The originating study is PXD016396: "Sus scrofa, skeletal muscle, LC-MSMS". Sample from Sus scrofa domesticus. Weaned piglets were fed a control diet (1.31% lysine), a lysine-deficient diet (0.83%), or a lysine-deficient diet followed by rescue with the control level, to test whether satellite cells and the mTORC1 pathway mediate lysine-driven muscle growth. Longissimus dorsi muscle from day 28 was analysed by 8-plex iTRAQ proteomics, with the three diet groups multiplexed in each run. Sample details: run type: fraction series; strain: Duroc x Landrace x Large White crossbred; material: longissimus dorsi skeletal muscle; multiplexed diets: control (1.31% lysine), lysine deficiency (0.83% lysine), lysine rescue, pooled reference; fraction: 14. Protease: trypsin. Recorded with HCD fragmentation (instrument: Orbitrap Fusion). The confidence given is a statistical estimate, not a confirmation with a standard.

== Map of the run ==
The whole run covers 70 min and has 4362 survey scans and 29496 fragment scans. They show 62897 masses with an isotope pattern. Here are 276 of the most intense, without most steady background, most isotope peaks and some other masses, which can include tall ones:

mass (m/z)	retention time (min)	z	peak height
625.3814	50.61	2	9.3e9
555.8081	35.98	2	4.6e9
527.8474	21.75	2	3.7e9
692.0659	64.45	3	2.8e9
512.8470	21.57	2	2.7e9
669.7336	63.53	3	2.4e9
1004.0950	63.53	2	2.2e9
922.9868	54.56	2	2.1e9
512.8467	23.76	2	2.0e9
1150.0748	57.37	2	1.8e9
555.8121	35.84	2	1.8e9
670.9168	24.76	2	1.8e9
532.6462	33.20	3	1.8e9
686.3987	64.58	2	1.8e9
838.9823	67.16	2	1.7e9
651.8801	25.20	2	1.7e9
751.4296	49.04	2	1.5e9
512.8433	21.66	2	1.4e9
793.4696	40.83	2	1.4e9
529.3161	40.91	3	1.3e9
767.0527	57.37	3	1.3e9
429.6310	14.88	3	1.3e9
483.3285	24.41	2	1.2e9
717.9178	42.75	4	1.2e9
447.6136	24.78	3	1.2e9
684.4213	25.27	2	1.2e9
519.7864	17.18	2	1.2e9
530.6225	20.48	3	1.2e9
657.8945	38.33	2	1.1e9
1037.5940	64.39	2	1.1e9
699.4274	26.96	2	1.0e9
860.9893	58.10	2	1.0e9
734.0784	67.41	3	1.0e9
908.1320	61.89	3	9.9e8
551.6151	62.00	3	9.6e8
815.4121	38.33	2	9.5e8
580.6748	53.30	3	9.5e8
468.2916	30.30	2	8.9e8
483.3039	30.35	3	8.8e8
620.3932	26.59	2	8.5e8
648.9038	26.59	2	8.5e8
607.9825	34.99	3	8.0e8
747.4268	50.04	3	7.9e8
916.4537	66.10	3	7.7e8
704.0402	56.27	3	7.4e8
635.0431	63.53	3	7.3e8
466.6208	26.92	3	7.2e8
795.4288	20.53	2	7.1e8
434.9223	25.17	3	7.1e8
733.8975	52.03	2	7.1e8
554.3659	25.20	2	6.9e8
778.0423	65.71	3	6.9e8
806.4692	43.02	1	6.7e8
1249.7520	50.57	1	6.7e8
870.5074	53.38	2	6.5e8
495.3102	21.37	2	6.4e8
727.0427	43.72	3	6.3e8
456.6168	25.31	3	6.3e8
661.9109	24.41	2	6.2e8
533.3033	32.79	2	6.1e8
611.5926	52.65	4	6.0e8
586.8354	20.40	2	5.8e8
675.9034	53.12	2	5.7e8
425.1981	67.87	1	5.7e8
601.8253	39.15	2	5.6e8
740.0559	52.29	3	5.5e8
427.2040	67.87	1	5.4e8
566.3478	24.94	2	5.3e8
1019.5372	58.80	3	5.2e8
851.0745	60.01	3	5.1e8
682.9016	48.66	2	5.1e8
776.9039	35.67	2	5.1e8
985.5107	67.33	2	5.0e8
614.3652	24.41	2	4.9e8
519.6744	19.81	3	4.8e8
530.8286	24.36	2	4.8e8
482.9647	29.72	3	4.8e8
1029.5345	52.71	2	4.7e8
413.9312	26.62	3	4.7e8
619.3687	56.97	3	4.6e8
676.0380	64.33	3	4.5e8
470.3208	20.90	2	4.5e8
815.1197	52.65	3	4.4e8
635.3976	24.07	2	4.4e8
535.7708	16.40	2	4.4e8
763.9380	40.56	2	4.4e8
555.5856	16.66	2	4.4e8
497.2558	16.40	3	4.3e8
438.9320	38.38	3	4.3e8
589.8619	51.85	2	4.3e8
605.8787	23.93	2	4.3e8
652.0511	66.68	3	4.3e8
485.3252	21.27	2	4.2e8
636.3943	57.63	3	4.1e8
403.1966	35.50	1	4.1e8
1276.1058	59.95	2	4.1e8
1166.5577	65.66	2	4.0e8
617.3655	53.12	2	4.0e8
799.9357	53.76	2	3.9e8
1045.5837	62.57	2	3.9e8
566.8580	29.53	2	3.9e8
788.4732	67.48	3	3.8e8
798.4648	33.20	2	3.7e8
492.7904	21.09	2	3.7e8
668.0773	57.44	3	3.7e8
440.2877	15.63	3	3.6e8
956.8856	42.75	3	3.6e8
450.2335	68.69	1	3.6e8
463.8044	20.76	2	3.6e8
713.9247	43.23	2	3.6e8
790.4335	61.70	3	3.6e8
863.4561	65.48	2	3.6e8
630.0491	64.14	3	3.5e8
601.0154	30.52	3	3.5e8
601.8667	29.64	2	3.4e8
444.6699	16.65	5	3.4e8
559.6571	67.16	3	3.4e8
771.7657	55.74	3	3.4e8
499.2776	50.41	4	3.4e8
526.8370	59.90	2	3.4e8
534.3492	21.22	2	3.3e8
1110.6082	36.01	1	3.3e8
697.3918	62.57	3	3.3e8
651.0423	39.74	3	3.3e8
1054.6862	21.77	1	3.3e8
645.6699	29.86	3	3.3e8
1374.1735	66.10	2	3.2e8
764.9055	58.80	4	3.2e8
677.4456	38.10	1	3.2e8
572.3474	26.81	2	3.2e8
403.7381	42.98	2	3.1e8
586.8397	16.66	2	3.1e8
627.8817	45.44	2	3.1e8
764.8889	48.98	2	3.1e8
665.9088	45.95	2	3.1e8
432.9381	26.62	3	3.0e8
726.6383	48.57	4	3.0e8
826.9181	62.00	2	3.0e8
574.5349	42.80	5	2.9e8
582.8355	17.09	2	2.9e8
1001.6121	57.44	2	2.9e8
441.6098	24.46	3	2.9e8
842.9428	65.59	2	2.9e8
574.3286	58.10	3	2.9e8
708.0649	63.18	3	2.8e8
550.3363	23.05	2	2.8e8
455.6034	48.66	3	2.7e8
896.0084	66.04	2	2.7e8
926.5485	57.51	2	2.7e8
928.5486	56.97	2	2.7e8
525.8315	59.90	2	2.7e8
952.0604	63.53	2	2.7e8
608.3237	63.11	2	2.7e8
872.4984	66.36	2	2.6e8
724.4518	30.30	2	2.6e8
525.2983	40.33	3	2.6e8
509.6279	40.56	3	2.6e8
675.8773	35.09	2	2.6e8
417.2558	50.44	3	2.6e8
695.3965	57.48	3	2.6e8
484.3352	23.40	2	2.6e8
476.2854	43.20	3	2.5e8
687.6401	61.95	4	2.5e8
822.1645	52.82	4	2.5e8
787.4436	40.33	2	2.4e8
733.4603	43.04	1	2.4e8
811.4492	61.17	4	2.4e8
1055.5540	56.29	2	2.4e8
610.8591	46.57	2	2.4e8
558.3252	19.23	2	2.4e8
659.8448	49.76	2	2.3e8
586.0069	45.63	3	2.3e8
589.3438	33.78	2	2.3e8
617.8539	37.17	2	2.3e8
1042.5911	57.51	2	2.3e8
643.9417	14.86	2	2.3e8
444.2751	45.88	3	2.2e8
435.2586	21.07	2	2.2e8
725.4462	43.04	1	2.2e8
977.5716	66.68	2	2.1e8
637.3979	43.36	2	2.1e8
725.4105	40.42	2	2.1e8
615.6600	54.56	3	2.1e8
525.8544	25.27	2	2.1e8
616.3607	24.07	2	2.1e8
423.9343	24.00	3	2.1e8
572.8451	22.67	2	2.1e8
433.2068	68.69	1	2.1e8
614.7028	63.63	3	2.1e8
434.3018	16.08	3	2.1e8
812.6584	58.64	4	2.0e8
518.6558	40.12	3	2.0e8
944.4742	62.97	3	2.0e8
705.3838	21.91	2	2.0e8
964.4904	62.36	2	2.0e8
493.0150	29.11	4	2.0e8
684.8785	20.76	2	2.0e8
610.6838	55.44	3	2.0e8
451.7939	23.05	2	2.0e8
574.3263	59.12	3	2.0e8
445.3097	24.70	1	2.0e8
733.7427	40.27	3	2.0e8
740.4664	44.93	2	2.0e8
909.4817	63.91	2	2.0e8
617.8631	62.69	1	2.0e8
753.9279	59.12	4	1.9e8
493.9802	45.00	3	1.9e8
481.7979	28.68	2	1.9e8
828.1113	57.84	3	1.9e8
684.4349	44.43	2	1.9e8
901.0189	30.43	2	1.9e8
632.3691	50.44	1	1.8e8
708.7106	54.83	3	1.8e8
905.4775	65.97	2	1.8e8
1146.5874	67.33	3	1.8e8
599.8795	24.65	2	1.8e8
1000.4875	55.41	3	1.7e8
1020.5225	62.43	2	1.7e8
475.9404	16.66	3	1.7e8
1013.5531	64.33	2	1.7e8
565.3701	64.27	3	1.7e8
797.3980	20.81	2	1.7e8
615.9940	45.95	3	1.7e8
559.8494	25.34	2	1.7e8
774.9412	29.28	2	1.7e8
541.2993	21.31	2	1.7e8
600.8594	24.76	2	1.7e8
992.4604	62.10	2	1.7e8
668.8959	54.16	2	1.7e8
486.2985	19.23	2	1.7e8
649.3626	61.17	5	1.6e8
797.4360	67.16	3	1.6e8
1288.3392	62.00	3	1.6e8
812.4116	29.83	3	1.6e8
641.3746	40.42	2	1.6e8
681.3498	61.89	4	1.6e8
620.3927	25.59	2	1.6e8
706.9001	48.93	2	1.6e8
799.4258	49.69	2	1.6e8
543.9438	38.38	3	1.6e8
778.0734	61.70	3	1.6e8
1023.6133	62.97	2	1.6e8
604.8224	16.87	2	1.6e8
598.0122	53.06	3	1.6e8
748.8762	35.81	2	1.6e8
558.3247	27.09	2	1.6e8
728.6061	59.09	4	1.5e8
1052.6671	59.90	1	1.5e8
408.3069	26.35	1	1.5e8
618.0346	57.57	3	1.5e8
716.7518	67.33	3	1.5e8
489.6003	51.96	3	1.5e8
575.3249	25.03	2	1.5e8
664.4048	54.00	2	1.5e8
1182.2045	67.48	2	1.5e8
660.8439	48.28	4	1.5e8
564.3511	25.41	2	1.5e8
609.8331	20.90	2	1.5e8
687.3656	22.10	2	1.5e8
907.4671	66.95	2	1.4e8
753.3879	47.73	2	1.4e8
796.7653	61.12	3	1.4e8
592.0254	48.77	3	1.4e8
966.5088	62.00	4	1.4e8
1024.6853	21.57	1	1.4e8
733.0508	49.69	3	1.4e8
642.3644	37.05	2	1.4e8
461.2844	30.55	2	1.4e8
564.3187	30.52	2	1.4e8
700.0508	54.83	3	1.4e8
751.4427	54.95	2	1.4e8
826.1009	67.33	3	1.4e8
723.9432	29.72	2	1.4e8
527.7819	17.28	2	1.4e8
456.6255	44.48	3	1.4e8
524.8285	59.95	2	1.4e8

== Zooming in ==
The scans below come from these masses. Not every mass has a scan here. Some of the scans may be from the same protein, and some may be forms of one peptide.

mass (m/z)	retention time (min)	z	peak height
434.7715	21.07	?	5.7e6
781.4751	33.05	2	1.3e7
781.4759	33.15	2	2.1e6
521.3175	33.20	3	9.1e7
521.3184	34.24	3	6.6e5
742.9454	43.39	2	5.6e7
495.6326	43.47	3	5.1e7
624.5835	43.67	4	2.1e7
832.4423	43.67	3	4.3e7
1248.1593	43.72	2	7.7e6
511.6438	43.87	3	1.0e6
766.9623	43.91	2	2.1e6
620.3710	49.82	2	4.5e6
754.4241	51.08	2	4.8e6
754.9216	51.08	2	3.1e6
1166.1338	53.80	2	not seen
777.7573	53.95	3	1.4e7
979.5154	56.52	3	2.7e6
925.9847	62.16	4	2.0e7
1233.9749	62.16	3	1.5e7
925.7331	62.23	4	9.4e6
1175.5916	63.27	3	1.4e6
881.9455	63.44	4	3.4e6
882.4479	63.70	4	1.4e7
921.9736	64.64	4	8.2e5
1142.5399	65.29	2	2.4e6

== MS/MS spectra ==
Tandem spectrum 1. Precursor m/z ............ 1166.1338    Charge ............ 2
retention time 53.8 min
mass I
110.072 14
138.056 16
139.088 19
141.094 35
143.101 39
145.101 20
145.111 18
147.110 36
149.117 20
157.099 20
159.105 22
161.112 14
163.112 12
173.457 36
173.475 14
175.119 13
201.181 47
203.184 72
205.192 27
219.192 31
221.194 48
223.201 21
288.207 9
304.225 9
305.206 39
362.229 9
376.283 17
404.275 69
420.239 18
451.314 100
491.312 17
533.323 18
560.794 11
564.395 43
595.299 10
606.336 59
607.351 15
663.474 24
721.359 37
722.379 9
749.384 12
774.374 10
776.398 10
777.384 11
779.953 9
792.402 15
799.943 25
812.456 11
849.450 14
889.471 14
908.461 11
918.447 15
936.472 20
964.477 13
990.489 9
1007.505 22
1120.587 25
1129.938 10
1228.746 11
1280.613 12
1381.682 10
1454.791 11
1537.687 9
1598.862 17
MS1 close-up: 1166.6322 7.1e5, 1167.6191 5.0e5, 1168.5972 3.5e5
Possible peptides:
1) [+304.2054]-VSN[+0.9840]DAGSALC[+57.0215]TSSIVIK[+304.2054] (near certain, 99%)
Source protein: Titin (A0A480SN35)
Explained peaks: 451.314 is y1+, 564.395 is y2+, 663.474 is y3+, 404.275 is b1+, 491.312 is b2+, 606.336 is b3+, 721.359 is b4+, 792.402 is b5+, 936.472 is b7+, 1007.505 is b8+, 1120.587 is b9+, 1280.613 is b10+, 1381.682 is b11+, 918.447 is b7-H2O+, 1537.687 is b13-H2O+, 376.283 is a1+, 908.461 is a7+

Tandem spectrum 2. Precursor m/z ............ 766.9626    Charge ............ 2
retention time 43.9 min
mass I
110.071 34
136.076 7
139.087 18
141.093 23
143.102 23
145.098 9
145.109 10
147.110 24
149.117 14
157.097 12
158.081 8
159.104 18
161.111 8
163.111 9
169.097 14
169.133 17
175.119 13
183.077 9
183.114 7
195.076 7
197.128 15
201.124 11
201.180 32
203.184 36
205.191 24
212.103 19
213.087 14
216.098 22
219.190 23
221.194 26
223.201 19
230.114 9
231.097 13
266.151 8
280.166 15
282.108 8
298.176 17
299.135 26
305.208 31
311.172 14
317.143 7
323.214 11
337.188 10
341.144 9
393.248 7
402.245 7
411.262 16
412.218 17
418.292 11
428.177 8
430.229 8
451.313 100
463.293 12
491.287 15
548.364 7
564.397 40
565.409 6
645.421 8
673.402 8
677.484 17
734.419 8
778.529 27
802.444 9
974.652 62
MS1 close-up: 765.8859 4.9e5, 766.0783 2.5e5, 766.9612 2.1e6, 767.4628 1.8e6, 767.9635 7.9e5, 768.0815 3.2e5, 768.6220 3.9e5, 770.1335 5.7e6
Possible peptides:
1) LSQTEPVTLIK[+304.2054] (near certain, 99%)
Source protein: Titin (A0A480SN35)
Explained peaks: 451.313 is y1+, 564.397 is y2+, 677.484 is y3+, 778.529 is y4+, 974.652 is y6+, 201.124 is b2+, 430.229 is b4+, 183.114 is b2-H2O+, 311.172 is b3-H2O+, 412.218 is b4-H2O+, 280.166 is internal PVT-H2O, 298.176 is internal PVT, 299.135 is internal SQT-H2O, 317.143 is internal SQT, 411.262 is internal PVTL

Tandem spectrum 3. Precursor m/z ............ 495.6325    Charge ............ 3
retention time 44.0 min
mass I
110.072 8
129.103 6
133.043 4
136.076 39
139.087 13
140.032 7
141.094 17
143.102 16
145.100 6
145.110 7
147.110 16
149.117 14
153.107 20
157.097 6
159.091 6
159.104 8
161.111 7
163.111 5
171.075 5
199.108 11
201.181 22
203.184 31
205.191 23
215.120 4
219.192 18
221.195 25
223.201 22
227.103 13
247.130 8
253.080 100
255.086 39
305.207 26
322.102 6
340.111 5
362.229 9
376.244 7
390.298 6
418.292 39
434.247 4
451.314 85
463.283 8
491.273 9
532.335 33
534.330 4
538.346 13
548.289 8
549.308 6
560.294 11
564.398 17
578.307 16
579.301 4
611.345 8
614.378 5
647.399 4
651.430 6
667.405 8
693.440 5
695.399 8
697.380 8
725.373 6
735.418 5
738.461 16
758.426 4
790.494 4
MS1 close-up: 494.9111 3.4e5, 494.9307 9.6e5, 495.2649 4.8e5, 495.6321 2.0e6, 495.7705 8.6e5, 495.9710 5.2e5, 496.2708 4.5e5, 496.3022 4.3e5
Possible peptides:
1) [+304.2054]-INYPEIK[+304.2054] (near certain, 98%)
Source protein: Titin (A0A480SN35)
Explained peaks: 451.314 is y1+, 564.398 is y2+, 693.440 is y3+, 790.494 is y4+, 418.292 is b1+, 532.335 is b2+, 695.399 is b3+, 390.298 is a1+, 667.405 is a3+, 136.076 is Imm-Y

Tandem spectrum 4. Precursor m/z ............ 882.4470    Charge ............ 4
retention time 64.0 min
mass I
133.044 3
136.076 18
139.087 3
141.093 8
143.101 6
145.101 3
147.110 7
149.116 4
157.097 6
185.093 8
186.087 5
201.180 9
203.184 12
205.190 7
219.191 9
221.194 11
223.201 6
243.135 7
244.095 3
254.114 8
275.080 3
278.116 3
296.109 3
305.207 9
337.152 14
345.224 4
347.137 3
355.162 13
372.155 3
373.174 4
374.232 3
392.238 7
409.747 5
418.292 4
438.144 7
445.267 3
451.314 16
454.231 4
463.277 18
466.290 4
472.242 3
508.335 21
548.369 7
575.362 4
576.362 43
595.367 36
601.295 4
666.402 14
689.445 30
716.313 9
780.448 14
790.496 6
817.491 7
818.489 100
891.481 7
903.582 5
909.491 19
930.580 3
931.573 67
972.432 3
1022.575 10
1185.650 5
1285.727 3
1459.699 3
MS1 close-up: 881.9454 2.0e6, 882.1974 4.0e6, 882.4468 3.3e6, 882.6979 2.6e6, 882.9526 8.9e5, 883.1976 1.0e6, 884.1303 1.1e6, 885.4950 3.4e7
Possible peptides:
1) [+304.2054]-SAILEIPSSTVEDAGQYNC[+57.0215]YIENASGK[+304.2054] selected as M+2 (very likely, 95%)
Source protein: Titin (A0A480SN35)
Explained peaks: 451.314 is y1+, 508.335 is y2+, 595.367 is y3+, 666.402 is y4+, 780.448 is y5+, 909.491 is y6+, 1022.575 is y7+, 1185.650 is y8+, 1459.699 is y10+, 392.238 is b1+, 463.277 is b2+, 576.362 is b3+, 689.445 is b4+, 818.489 is b5+, 931.573 is b6+, 891.481 is y6-H2O+, 445.267 is b2-H2O+, 1285.727 is b10-H2O+, 548.369 is a3+, 790.496 is a5+, 186.087 is internal GQ, 275.080 is internal NC[+57.0215], 438.144 is internal YNC[+57.0215], 136.076 is Imm-Y

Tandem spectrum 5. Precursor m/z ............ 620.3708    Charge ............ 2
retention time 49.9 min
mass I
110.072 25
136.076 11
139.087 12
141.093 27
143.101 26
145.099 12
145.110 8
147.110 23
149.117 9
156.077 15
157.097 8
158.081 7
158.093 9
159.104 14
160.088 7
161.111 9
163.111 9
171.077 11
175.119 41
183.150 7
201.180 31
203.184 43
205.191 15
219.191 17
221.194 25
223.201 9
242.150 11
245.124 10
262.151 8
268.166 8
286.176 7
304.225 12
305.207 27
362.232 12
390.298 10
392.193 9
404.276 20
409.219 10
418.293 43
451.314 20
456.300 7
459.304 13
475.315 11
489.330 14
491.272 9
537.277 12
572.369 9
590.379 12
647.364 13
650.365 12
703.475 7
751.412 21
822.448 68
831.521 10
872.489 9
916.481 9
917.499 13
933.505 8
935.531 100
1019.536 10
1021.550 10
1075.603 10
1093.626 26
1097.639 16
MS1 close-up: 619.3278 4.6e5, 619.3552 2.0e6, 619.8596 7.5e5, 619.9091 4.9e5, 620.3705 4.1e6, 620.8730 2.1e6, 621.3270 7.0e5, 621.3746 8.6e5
Possible peptides:
1) [+304.2054]-IATLQFSR (near certain, 99%)
Source protein: Titin (A0A480SN35)
Explained peaks: 175.119 is y1+, 262.151 is y2+, 409.219 is y3+, 537.277 is y4+, 650.365 is y5+, 751.412 is y6+, 822.448 is y7+, 418.293 is b1+, 489.330 is b2+, 590.379 is b3+, 703.475 is b4+, 831.521 is b5+, 158.093 is y1-NH3+, 245.124 is y2-NH3+, 392.193 is y3-NH3+, 572.369 is b3-H2O+, 390.298 is a1+, 268.166 is internal ATL-H2O, 286.176 is internal ATL

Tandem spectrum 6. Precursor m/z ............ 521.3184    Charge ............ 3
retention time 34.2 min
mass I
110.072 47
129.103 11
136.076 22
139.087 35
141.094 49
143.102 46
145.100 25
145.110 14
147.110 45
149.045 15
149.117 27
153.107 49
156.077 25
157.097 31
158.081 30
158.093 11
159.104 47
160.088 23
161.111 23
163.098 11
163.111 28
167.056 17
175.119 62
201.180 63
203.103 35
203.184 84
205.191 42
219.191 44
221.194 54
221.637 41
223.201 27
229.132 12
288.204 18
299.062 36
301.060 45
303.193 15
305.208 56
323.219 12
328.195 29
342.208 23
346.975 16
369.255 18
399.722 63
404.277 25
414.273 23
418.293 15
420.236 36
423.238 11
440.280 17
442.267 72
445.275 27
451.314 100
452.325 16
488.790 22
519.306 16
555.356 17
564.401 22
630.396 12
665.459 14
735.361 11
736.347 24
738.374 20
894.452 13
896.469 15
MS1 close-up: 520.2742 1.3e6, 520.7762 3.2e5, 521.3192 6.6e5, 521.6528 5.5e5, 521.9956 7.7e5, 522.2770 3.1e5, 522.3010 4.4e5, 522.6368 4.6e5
Possible peptides:
1) [+304.2054]-HLQDVTLK[+304.2054] (near certain, 99%)
Source protein: Titin (A0A480SN35)
Explained peaks: 451.314 is y1+, 564.401 is y2+, 665.459 is y3+, 440.280 is y5++, 442.267 is b1+, 221.637 is b1++, 555.356 is b2+, 342.208 is b3++, 399.722 is b4++, 414.273 is a1+, 110.072 is Imm-H

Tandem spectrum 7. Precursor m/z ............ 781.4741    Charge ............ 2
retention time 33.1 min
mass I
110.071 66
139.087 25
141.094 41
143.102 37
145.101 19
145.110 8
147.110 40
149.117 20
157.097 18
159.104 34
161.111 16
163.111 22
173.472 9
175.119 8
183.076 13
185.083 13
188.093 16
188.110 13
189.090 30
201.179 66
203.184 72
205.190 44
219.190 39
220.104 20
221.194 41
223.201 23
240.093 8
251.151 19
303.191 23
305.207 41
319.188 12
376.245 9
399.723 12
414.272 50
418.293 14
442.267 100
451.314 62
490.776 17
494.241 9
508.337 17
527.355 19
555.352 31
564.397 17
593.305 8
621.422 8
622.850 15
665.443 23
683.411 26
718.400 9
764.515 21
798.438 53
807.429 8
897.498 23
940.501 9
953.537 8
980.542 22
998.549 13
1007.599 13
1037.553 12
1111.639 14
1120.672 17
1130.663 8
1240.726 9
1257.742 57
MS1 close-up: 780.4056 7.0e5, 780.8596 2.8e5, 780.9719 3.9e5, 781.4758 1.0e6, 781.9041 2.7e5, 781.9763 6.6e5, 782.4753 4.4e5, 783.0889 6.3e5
Same neutral mass as scan 6, in a different charge state. The peaks in common include that scan's b1+, b2+, b4++, y1+, y2+ and y3+.
Possible peptides:
1) [+304.2054]-HLQDVTLK[+304.2054] (near certain, 99%)
Source protein: Titin (A0A480SN35)
Explained peaks: 451.314 is y1+, 564.397 is y2+, 665.443 is y3+, 764.515 is y4+, 1007.599 is y6+, 1120.672 is y7+, 442.267 is b1+, 555.352 is b2+, 683.411 is b3+, 798.438 is b4+, 399.723 is b4++, 897.498 is b5+, 998.549 is b6+, 1111.639 is b7+, 980.542 is b6-H2O+, 490.776 is b6-H2O++, 414.272 is a1+, 527.355 is a2+, 110.071 is Imm-H

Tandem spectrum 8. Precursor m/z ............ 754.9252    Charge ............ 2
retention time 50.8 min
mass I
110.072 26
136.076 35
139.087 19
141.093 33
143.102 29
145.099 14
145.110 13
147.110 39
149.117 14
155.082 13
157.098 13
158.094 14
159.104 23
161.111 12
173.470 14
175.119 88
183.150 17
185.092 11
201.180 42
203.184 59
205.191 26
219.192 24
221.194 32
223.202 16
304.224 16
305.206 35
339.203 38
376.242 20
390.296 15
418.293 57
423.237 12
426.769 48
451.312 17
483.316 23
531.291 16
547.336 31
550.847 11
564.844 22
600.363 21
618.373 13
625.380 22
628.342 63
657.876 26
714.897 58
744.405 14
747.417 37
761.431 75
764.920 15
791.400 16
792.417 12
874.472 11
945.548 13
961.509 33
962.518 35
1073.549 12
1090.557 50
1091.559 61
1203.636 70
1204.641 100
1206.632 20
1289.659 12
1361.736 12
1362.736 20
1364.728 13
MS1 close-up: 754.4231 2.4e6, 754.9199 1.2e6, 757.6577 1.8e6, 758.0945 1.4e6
Possible peptides:
1) [+304.2054]-IEAEPIQFTR selected as M+1 (near certain, 99%)
Source protein: Titin (A0A480SN35)
Explained peaks: 175.119 is y1+, 423.237 is y3+, 761.431 is y6+, 961.509 is y8+, 1090.557 is y9+, 418.293 is b1+, 547.336 is b2+, 618.373 is b3+, 747.417 is b4+, 158.094 is y1-NH3+, 744.405 is y6-NH3+, 600.363 is b3-H2O+, 390.296 is a1+, 339.203 is internal PIQ, 962.518 is y8+ M+1, 1091.559 is y9+ M+1

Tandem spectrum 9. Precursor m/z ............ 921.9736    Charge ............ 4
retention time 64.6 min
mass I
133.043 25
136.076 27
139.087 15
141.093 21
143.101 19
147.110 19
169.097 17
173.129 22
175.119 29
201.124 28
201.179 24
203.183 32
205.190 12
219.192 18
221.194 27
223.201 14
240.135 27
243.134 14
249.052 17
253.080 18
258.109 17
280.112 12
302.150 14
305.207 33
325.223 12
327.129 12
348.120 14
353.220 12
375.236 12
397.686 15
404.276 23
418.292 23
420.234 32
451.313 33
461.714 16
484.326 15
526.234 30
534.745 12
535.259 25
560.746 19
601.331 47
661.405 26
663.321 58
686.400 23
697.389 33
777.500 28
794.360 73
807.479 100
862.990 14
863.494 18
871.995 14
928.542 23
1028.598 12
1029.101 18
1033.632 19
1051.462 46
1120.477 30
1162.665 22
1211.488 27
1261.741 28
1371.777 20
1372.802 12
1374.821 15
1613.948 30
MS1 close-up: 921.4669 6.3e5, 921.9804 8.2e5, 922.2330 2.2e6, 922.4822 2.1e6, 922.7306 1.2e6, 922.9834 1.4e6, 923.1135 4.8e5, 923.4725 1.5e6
Possible peptides:
1) [+304.2054]-N[+0.9840]DAGMQEC[+57.0215]FATVSILEPAAIVEK[+304.2054]PESIR (near certain, 99%)
Source protein: Titin (A0A480SN35)
Explained peaks: 175.119 is y1+, 375.236 is y3+, 601.331 is y5+, 1033.632 is y6+, 1162.665 is y7+, 1261.741 is y8+, 1374.821 is y9+, 1613.948 is y12+, 807.479 is y12++, 871.995 is y13++, 928.542 is y14++, 1028.598 is y16++, 420.234 is b1+, 535.259 is b2+, 663.321 is b4+, 794.360 is b5+, 1051.462 is b7+, 1211.488 is b8+, 862.990 is y13-H2O++, 863.494 is y13-NH3++, 169.097 is internal PA, 173.129 is internal TV-CO, 201.124 is internal TV, 240.135 is internal PAA, 243.134 is internal LE, 258.109 is internal QE, 353.220 is internal PAAI, 133.043 is Imm-C(cam), 1029.101 is y16++ M+1

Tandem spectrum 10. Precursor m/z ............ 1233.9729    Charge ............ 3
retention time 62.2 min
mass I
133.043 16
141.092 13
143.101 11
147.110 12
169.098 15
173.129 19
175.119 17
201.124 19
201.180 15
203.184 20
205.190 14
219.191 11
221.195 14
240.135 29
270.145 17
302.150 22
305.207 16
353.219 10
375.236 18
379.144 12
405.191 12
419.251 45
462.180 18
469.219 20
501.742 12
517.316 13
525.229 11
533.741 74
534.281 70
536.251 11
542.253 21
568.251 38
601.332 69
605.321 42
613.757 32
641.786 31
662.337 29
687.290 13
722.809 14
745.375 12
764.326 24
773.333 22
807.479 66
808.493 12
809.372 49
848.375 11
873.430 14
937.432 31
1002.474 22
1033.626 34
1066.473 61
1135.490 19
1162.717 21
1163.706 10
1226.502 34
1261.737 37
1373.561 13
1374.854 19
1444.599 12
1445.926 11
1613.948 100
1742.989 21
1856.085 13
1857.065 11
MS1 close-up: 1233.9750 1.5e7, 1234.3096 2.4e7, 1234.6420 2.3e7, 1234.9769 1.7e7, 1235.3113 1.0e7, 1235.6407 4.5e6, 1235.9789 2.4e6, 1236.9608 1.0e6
Relative to scan 9, this peptide measures about 15.03 Da heavier. Shared peaks include that scan's y1+, y3+, y5+, y6+, y8+, y12+ and y12++. Moved by the same mass: scan 9's b7+ to 1066.473, b8+ to 1226.502.
Possible peptides:
1) [+304.2054]-NDAGM[+15.9949]QEC[+57.0215]FATVSILEPAAIVEK[+304.2054]PESIR (near certain, 99%)
Source protein: Titin (A0A480SN35)
Explained peaks: 175.119 is y1+, 375.236 is y3+, 601.332 is y5+, 1033.626 is y6+, 517.316 is y6++, 1261.737 is y8+, 1613.948 is y12+, 807.479 is y12++, 1742.989 is y13+, 1856.085 is y14+, 419.251 is b1+, 534.281 is b2+, 605.321 is b3+, 662.337 is b4+, 809.372 is b5+, 937.432 is b6+, 1066.473 is b7+, 1226.502 is b8+, 1373.561 is b9+, 1444.599 is b10+, 745.375 is b5-CH4SO+, 873.430 is b6-CH4SO+, 1002.474 is b7-CH4SO+, 169.098 is internal PA, 173.129 is internal TV-CO, 201.124 is internal TV, 240.135 is internal PAA, 353.219 is internal PAAI, 379.144 is internal C[+57.0215]FA, 133.043 is Imm-C(cam)

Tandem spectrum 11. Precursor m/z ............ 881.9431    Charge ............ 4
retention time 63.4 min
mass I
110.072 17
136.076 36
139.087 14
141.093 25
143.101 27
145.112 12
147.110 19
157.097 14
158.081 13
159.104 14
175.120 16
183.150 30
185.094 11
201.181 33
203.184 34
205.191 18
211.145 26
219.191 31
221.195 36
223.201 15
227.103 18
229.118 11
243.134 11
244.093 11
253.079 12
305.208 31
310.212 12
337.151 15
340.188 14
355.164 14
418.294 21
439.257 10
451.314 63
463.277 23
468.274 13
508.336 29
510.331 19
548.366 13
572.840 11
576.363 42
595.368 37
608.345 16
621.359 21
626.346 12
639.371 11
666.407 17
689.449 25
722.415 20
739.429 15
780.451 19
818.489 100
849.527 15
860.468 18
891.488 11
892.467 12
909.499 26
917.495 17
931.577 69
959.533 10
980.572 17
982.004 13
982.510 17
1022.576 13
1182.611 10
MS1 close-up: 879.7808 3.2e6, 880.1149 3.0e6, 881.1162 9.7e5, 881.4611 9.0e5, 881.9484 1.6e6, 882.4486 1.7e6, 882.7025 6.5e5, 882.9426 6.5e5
Possible peptides:
1) [+304.2054]-SAILEIPSSTVEDAGQYNC[+57.0215]YIENASGK[+304.2054] (very likely, 90%)
Source protein: Titin (A0A480SN35)
Explained peaks: 451.314 is y1+, 508.336 is y2+, 595.368 is y3+, 666.407 is y4+, 780.451 is y5+, 909.499 is y6+, 1022.576 is y7+, 463.277 is b2+, 576.363 is b3+, 689.449 is b4+, 818.489 is b5+, 931.577 is b6+, 891.488 is y6-H2O+, 892.467 is y6-NH3+, 548.366 is a3+, 244.093 is internal DAG, 340.188 is internal EIP, 136.076 is Imm-Y

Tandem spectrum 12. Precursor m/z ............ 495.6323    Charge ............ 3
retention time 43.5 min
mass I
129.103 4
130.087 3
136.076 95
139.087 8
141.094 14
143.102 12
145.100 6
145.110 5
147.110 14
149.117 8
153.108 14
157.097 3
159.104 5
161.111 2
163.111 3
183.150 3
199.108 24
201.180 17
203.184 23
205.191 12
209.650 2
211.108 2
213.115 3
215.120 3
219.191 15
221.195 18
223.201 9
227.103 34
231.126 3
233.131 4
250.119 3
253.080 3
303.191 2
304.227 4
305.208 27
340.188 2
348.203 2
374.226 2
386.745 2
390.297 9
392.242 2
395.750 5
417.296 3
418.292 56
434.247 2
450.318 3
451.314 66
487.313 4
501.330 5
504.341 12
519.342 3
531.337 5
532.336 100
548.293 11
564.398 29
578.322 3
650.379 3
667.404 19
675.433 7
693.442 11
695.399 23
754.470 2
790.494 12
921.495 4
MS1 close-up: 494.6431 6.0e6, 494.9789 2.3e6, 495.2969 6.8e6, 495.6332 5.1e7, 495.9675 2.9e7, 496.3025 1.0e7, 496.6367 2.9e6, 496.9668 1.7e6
The same precursor as scan 3. The peaks in common include scan 3's b1+, b2+, b3+, y1+, y2+, y3+ and y4+.
Possible peptides:
1) [+304.2054]-INYPEIK[+304.2054] (near certain, 99%)
Source protein: Titin (A0A480SN35)
Explained peaks: 451.314 is y1+, 564.398 is y2+, 693.442 is y3+, 790.494 is y4+, 395.750 is y4++, 418.292 is b1+, 532.336 is b2+, 695.399 is b3+, 921.495 is b5+, 675.433 is y3-H2O+, 386.745 is y4-H2O++, 390.297 is a1+, 504.341 is a2+, 667.404 is a3+, 199.108 is internal PE-CO, 227.103 is internal PE, 340.188 is internal PEI, 136.076 is Imm-Y

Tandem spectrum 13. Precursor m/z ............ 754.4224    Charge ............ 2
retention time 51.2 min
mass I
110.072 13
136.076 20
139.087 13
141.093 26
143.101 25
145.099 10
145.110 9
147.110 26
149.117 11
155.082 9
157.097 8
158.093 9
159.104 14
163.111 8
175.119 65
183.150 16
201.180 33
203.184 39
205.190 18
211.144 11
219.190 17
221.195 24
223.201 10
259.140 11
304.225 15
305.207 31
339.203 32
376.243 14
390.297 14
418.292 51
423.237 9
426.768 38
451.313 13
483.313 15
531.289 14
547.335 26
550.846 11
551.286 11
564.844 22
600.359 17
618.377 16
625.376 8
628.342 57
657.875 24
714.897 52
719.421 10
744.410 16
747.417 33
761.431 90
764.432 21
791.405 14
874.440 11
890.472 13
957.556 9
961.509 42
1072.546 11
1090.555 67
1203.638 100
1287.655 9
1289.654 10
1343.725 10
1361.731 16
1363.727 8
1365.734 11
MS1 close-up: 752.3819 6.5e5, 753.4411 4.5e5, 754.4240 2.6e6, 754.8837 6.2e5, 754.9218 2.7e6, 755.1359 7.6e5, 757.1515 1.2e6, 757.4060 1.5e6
Possible peptides:
1) [+304.2054]-IEAEPIQFTR (near certain, 99%)
Source protein: Titin (A0A480SN35)
Explained peaks: 175.119 is y1+, 423.237 is y3+, 551.286 is y4+, 761.431 is y6+, 890.472 is y7+, 961.509 is y8+, 1090.555 is y9+, 418.292 is b1+, 547.335 is b2+, 618.377 is b3+, 747.417 is b4+, 957.556 is b6+, 158.093 is y1-NH3+, 259.140 is y2-NH3+, 744.410 is y6-NH3+, 1072.546 is y9-H2O+, 600.359 is b3-H2O+, 390.297 is a1+, 719.421 is a4+, 339.203 is internal PIQ

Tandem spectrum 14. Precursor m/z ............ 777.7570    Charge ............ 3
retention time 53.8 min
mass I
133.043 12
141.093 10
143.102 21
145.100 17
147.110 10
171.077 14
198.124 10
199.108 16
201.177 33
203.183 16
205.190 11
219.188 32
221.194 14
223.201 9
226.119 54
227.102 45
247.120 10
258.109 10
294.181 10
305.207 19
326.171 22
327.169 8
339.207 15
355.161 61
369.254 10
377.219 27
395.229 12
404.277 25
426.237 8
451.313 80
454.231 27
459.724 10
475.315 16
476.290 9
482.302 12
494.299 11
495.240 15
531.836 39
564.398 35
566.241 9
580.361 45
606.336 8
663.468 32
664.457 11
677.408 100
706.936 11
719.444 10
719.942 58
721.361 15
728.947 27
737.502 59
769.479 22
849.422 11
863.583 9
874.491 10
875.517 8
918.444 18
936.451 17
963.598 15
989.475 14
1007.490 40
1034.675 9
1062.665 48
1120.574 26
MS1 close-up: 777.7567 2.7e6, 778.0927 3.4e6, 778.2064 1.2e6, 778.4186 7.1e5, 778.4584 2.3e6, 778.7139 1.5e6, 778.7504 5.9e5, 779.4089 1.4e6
Same neutral mass as scan 1, in a different charge state and at about the same time. The peaks in common include scan 1's b3+, b4+, b7+, b8+, b9+, y1+, y2+ and y3+.
Possible peptides:
1) [+304.2054]-VSN[+0.9840]DAGSALC[+57.0215]TSSIVIK[+304.2054] (near certain, 98%)
Source protein: Titin (A0A480SN35)
Explained peaks: 451.313 is y1+, 564.398 is y2+, 663.468 is y3+, 863.583 is y5+, 404.277 is b1+, 606.336 is b3+, 721.361 is b4+, 849.422 is b6+, 936.451 is b7+, 1007.490 is b8+, 1120.574 is b9+, 918.444 is b7-H2O+, 989.475 is b8-H2O+, 133.043 is Imm-C(cam)

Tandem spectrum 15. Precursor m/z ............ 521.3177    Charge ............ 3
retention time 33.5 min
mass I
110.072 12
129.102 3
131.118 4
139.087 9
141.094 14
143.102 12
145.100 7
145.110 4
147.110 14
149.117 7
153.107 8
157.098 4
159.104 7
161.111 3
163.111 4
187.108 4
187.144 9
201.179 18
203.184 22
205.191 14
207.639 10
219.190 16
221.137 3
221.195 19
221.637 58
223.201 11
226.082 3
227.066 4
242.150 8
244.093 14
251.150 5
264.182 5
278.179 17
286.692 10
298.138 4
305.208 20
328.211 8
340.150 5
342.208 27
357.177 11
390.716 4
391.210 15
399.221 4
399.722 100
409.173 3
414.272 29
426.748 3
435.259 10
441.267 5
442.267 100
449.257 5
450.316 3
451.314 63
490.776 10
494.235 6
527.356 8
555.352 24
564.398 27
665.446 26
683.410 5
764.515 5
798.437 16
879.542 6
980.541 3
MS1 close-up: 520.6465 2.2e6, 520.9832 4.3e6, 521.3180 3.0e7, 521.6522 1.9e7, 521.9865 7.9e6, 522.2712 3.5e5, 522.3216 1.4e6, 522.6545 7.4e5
The same precursor as scan 6. The peaks in common include that scan's b1+, b1++, b2+, b3++, b4++, y1+, y2+ and y3+.
Possible peptides:
1) [+304.2054]-HLQDVTLK[+304.2054] (near certain, 99%)
Source protein: Titin (A0A480SN35)
Explained peaks: 451.314 is y1+, 564.398 is y2+, 665.446 is y3+, 764.515 is y4+, 879.542 is y5+, 442.267 is b1+, 221.637 is b1++, 555.352 is b2+, 278.179 is b2++, 683.410 is b3+, 342.208 is b3++, 798.437 is b4+, 399.722 is b4++, 449.257 is b5++, 390.716 is b4-H2O++, 391.210 is b4-NH3++, 980.541 is b6-H2O+, 490.776 is b6-H2O++, 414.272 is a1+, 527.356 is a2+, 242.150 is internal LQ, 244.093 is internal QD, 357.177 is internal LQD, 110.072 is Imm-H

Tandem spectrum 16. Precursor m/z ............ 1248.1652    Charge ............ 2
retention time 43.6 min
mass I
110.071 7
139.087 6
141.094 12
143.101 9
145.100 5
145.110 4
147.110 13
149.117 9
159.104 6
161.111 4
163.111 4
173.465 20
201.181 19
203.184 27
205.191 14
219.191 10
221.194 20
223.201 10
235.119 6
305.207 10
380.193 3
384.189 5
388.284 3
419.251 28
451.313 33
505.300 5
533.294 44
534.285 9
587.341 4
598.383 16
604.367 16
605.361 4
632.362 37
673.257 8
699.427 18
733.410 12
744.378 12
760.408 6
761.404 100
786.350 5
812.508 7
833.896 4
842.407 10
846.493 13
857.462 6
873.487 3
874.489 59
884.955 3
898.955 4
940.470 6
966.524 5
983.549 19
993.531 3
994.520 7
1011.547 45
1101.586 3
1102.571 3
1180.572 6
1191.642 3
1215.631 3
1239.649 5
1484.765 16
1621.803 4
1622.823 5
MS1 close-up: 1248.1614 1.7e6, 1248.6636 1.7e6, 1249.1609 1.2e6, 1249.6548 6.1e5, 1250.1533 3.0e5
Possible peptides:
1) [+304.2054]-NNVEIHPTANC[+57.0215]EITFK[+304.2054] (near certain, 99%)
Source protein: Titin (A0A480SN35)
Explained peaks: 451.313 is y1+, 598.383 is y2+, 699.427 is y3+, 812.508 is y4+, 1101.586 is y6+, 1215.631 is y7+, 1484.765 is y10+, 1621.803 is y11+, 419.251 is b1+, 533.294 is b2+, 632.362 is b3+, 761.404 is b4+, 874.489 is b5+, 1011.547 is b6+, 842.407 is b12++, 898.955 is b13++, 744.378 is b4-NH3+, 857.462 is b5-NH3+, 993.531 is b6-H2O+, 994.520 is b6-NH3+, 1191.642 is b8-H2O+, 833.896 is b12-NH3++, 940.470 is b14-H2O++, 505.300 is a2+, 604.367 is a3+, 733.410 is a4+, 846.493 is a5+, 983.549 is a6+, 1239.649 is prec-NH3++, 235.119 is internal HP, 380.193 is internal EIH, 673.257 is internal PTANC[+57.0215]E, 110.071 is Imm-H

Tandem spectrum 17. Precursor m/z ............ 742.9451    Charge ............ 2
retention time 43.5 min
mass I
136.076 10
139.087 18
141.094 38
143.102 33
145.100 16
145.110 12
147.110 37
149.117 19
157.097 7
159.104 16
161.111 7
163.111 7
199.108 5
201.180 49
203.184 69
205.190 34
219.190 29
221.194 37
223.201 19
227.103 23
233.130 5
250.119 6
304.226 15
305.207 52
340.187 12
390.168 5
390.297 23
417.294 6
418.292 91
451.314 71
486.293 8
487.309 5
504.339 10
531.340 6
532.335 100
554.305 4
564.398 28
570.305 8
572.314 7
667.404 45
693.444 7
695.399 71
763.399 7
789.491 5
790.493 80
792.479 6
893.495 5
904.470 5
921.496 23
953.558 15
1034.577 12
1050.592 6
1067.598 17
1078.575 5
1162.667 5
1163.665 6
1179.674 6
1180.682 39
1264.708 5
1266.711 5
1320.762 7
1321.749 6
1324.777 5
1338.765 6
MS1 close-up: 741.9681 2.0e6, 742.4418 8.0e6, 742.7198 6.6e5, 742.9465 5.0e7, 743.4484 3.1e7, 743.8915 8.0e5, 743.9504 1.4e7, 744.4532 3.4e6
The same neutral mass as scan 3, at another charge. The peaks in common include that scan's b1+, b2+, b3+, y1+, y2+, y3+ and y4+.
Possible peptides:
1) [+304.2054]-INYPEIK[+304.2054] (near certain, 99%)
Source protein: Titin (A0A480SN35)
Explained peaks: 451.314 is y1+, 564.398 is y2+, 693.444 is y3+, 790.493 is y4+, 953.558 is y5+, 1067.598 is y6+, 418.292 is b1+, 532.335 is b2+, 695.399 is b3+, 921.496 is b5+, 1034.577 is b6+, 904.470 is b5-NH3+, 390.297 is a1+, 504.339 is a2+, 667.404 is a3+, 893.495 is a5+, 199.108 is internal PE-CO, 227.103 is internal PE, 340.187 is internal PEI, 136.076 is Imm-Y

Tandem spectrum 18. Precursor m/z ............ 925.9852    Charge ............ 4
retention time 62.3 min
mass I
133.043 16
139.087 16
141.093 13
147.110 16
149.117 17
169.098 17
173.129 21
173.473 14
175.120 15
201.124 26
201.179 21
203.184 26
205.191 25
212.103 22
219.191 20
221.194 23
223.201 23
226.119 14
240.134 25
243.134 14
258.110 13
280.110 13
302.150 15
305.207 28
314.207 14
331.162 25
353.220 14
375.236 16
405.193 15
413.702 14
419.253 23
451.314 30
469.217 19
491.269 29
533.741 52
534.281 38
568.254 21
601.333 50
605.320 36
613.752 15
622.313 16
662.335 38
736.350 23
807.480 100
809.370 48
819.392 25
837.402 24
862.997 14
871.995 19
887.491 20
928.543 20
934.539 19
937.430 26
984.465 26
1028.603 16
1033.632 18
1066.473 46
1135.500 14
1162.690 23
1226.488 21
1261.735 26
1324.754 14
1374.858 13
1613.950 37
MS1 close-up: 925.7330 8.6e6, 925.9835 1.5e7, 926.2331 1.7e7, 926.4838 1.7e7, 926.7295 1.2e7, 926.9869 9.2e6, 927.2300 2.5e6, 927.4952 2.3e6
Possible peptides:
1) [+304.2054]-NDAGM[+15.9949]QEC[+57.0215]FATVSILEPAAIVEK[+304.2054]PESIR selected as M+1 (near certain, 99%)
Source protein: Titin (A0A480SN35)
Explained peaks: 175.120 is y1+, 375.236 is y3+, 601.333 is y5+, 1033.632 is y6+, 1162.690 is y7+, 1261.735 is y8+, 1613.950 is y12+, 807.480 is y12++, 871.995 is y13++, 928.543 is y14++, 1028.603 is y16++, 419.253 is b1+, 534.281 is b2+, 605.320 is b3+, 662.335 is b4+, 809.370 is b5+, 937.430 is b6+, 1066.473 is b7+, 1226.488 is b8+, 862.997 is y13-H2O++, 169.098 is internal PA, 173.129 is internal TV-CO, 201.124 is internal TV, 240.134 is internal PAA, 243.134 is internal LE, 258.110 is internal QE, 314.207 is internal SIL, 353.220 is internal PAAI, 133.043 is Imm-C(cam)

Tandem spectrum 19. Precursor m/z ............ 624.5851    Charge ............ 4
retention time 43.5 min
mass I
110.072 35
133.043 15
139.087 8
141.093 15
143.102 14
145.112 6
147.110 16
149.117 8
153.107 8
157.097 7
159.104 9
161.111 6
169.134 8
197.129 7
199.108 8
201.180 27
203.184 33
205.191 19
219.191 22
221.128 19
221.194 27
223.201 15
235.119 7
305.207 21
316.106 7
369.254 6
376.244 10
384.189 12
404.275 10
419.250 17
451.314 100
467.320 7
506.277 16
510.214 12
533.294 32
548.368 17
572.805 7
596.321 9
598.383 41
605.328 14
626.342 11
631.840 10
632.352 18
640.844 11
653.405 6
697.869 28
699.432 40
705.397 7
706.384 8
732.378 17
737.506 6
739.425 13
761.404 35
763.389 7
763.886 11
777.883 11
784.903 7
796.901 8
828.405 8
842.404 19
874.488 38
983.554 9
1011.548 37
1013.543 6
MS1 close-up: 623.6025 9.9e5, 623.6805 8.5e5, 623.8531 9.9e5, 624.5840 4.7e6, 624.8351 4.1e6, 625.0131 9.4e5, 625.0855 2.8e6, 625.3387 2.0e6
The same neutral mass as scan 16, in a different charge state and at about the same time. The peaks in common include scan 16's b2+, b4+, b5+, b6+, b12++, y1+, y2+ and y3+.
Possible peptides:
1) [+304.2054]-NNVEIHPTANC[+57.0215]EITFK[+304.2054] (near certain, 99%)
Source protein: Titin (A0A480SN35)
Explained peaks: 451.314 is y1+, 598.383 is y2+, 699.432 is y3+, 419.250 is b1+, 533.294 is b2+, 761.404 is b4+, 874.488 is b5+, 1011.548 is b6+, 506.277 is b6++, 605.328 is b8++, 640.844 is b9++, 697.869 is b10++, 777.883 is b11++, 842.404 is b12++, 596.321 is b8-H2O++, 631.840 is b9-H2O++, 983.554 is a6+, 199.108 is internal PT, 235.119 is internal HP, 110.072 is Imm-H, 133.043 is Imm-C(cam)

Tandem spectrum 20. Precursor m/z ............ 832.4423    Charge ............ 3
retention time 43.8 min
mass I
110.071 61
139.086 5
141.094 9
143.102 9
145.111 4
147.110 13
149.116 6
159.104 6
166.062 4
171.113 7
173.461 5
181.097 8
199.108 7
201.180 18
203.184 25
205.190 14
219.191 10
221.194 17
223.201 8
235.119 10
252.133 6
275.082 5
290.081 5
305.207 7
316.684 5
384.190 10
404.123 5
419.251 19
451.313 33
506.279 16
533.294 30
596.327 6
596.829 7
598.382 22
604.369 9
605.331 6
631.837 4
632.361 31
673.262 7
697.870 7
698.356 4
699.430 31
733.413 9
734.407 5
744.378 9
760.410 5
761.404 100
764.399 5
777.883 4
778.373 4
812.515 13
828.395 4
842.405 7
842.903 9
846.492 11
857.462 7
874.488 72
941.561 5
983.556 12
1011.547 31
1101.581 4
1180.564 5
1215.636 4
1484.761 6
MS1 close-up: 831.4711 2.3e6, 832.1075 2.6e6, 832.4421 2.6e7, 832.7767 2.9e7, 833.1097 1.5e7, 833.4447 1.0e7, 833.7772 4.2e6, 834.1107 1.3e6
Same neutral mass as scan 19, at another charge and at about the same time. Shared peaks include that scan's b6++, b8++, b10++, b11++, b12++, y1+, y2+ and y3+.
Possible peptides:
1) [+304.2054]-NNVEIHPTANC[+57.0215]EITFK[+304.2054] (near certain, 99%)
Source protein: Titin (A0A480SN35)
Explained peaks: 451.313 is y1+, 598.382 is y2+, 699.430 is y3+, 812.515 is y4+, 941.561 is y5+, 1101.581 is y6+, 1215.636 is y7+, 1484.761 is y10+, 419.251 is b1+, 533.294 is b2+, 632.361 is b3+, 761.404 is b4+, 874.488 is b5+, 1011.547 is b6+, 506.279 is b6++, 605.331 is b8++, 697.870 is b10++, 777.883 is b11++, 842.405 is b12++, 744.378 is b4-NH3+, 857.462 is b5-NH3+, 596.327 is b8-H2O++, 631.837 is b9-H2O++, 604.369 is a3+, 733.413 is a4+, 846.492 is a5+, 983.556 is a6+, 171.113 is internal PT-CO, 181.097 is internal PT-H2O, 199.108 is internal PT, 235.119 is internal HP, 290.081 is internal C[+57.0215]E, 404.123 is internal NC[+57.0215]E, 110.071 is Imm-H, 596.829 is b8-H2O++ M+1, 842.903 is b12++ M+1

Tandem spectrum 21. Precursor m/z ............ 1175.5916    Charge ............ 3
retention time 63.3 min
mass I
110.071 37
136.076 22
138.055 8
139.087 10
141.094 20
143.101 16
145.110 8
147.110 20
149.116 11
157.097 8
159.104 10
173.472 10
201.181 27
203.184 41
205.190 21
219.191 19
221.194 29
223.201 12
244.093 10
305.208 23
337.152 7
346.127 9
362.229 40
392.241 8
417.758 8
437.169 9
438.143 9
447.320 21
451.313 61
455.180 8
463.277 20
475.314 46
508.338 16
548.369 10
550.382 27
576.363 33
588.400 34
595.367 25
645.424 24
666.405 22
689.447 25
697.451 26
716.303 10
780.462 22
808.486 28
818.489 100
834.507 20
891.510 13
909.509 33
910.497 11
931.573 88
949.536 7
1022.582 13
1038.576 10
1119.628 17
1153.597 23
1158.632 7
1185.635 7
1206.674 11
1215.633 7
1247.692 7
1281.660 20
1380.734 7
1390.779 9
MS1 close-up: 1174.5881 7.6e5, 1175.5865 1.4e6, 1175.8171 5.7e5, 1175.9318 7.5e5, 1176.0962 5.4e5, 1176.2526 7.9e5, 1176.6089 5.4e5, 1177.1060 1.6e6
Same neutral mass as scan 11, in a different charge state and at about the same time. The peaks in common include scan 11's b4+, b5+, b6+, y1+, y2+, y3+, y4+ and y7+.
Possible peptides:
1) [+304.2054]-SAILEIPSSTVEDAGQYNC[+57.0215]YIENASGK[+304.2054] (near certain, 99%)
Source protein: Titin (A0A480SN35)
Explained peaks: 451.313 is y1+, 508.338 is y2+, 595.367 is y3+, 666.405 is y4+, 1022.582 is y7+, 1185.635 is y8+, 392.241 is b1+, 463.277 is b2+, 576.363 is b3+, 689.447 is b4+, 818.489 is b5+, 931.573 is b6+, 548.369 is a3+, 244.093 is internal DAG, 438.143 is internal YNC[+57.0215], 136.076 is Imm-Y

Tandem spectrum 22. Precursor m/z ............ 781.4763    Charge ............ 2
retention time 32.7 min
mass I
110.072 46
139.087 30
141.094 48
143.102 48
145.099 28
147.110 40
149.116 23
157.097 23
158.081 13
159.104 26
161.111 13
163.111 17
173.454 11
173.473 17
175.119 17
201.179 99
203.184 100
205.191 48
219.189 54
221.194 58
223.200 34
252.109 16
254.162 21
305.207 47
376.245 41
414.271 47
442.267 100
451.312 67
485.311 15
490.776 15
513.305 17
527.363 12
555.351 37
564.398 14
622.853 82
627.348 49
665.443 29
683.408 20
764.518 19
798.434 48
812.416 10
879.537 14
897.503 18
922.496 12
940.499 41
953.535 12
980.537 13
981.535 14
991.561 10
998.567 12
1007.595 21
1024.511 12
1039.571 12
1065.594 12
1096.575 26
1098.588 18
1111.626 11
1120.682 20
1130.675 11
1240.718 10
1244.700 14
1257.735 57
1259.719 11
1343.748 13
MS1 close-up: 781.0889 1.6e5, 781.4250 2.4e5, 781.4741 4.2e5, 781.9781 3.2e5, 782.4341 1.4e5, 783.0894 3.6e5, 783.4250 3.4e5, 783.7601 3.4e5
The same precursor as scan 7 and at about the same time. Recurring here: that scan's b5+, b7+, y1+, y2+, y3+, y4+, y6+ and y7+.
Possible peptides:
1) [+304.2054]-HLQDVTLK[+304.2054] (near certain, 99%)
Source protein: Titin (A0A480SN35)
Explained peaks: 451.312 is y1+, 564.398 is y2+, 665.443 is y3+, 764.518 is y4+, 879.537 is y5+, 1007.595 is y6+, 1120.682 is y7+, 442.267 is b1+, 555.351 is b2+, 683.408 is b3+, 798.434 is b4+, 897.503 is b5+, 1111.626 is b7+, 980.537 is b6-H2O+, 490.776 is b6-H2O++, 414.271 is a1+, 110.072 is Imm-H, 981.535 is b6-H2O+ M+1

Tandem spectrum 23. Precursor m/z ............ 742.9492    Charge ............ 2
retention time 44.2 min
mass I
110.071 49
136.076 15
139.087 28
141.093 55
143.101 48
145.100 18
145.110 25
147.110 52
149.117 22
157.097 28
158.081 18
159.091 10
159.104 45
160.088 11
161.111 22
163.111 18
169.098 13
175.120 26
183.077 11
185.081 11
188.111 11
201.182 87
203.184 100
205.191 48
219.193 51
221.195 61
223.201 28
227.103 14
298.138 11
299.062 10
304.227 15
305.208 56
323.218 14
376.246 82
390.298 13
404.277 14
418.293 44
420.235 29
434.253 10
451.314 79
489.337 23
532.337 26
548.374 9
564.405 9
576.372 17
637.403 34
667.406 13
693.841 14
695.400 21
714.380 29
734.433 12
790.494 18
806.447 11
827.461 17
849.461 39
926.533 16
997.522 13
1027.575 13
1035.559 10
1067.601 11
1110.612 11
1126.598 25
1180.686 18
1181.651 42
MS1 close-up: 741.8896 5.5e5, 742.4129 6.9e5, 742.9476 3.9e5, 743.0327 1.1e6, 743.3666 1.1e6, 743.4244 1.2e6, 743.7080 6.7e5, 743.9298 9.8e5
Same neutral mass as scan 3, in a different charge state and at about the same time. The peaks in common include scan 3's b1+, b2+, b3+, y1+, y2+ and y4+.
Possible peptides:
1) [+304.2054]-INYPEIK[+304.2054] (very likely, 90%)
Source protein: Titin (A0A480SN35)
Explained peaks: 451.314 is y1+, 564.405 is y2+, 790.494 is y4+, 1067.601 is y6+, 418.293 is b1+, 532.337 is b2+, 695.400 is b3+, 390.298 is a1+, 667.406 is a3+, 734.433 is prec-NH3++, 136.076 is Imm-Y

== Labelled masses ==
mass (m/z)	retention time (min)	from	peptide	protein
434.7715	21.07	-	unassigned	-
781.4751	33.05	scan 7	[+304.2054]-HLQDVTLK[+304.2054]	Titin (A0A480SN35)
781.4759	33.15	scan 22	[+304.2054]-HLQDVTLK[+304.2054]	Titin (A0A480SN35)
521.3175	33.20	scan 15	[+304.2054]-HLQDVTLK[+304.2054]	Titin (A0A480SN35)
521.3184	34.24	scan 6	[+304.2054]-HLQDVTLK[+304.2054]	Titin (A0A480SN35)
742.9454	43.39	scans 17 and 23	[+304.2054]-INYPEIK[+304.2054]	Titin (A0A480SN35)
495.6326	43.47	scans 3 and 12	[+304.2054]-INYPEIK[+304.2054]	Titin (A0A480SN35)
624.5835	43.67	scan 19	[+304.2054]-NNVEIHPTANC[+57.0215]EITFK[+304.2054]	Titin (A0A480SN35)
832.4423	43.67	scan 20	[+304.2054]-NNVEIHPTANC[+57.0215]EITFK[+304.2054]	Titin (A0A480SN35)
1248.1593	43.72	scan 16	[+304.2054]-NNVEIHPTANC[+57.0215]EITFK[+304.2054]	Titin (A0A480SN35)
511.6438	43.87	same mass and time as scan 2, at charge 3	LSQTEPVTLIK[+304.2054]	Titin (A0A480SN35)
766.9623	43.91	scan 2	LSQTEPVTLIK[+304.2054]	Titin (A0A480SN35)
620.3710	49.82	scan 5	[+304.2054]-IATLQFSR	Titin (A0A480SN35)
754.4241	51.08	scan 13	[+304.2054]-IEAEPIQFTR	Titin (A0A480SN35)
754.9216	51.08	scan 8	[+304.2054]-IEAEPIQFTR selected as M+1	Titin (A0A480SN35)
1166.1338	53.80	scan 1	[+304.2054]-VSN[+0.9840]DAGSALC[+57.0215]TSSIVIK[+304.2054]	Titin (A0A480SN35)
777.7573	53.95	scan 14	[+304.2054]-VSN[+0.9840]DAGSALC[+57.0215]TSSIVIK[+304.2054]	Titin (A0A480SN35)
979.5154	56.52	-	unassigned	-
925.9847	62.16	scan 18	[+304.2054]-NDAGM[+15.9949]QEC[+57.0215]FATVSILEPAAIVEK[+304.2054]PESIR selected as M+1	Titin (A0A480SN35)
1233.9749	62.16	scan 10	[+304.2054]-NDAGM[+15.9949]QEC[+57.0215]FATVSILEPAAIVEK[+304.2054]PESIR	Titin (A0A480SN35)
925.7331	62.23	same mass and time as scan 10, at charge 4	[+304.2054]-NDAGM[+15.9949]QEC[+57.0215]FATVSILEPAAIVEK[+304.2054]PESIR	Titin (A0A480SN35)
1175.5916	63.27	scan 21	[+304.2054]-SAILEIPSSTVEDAGQYNC[+57.0215]YIENASGK[+304.2054]	Titin (A0A480SN35)
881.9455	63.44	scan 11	[+304.2054]-SAILEIPSSTVEDAGQYNC[+57.0215]YIENASGK[+304.2054]	Titin (A0A480SN35)
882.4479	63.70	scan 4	[+304.2054]-SAILEIPSSTVEDAGQYNC[+57.0215]YIENASGK[+304.2054] selected as M+2	Titin (A0A480SN35)
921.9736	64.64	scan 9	[+304.2054]-N[+0.9840]DAGMQEC[+57.0215]FATVSILEPAAIVEK[+304.2054]PESIR	Titin (A0A480SN35)
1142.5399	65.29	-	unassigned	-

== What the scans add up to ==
- Scans 1, 2, 3, 4, 5, 6, 7, 8, 9, 10, 11, 12, 13, 14, 15, 16, 17, 18, 19, 20, 21, 22 and 23: 9 peptides of Titin (A0A480SN35). These scans cover residues 3014-3021, 3036-3063, 3389-3415, 3753-3768, 3791-3807, 4117-4127, 4148-4154, 4217-4224 and 4296-4305 of its 28113 residues.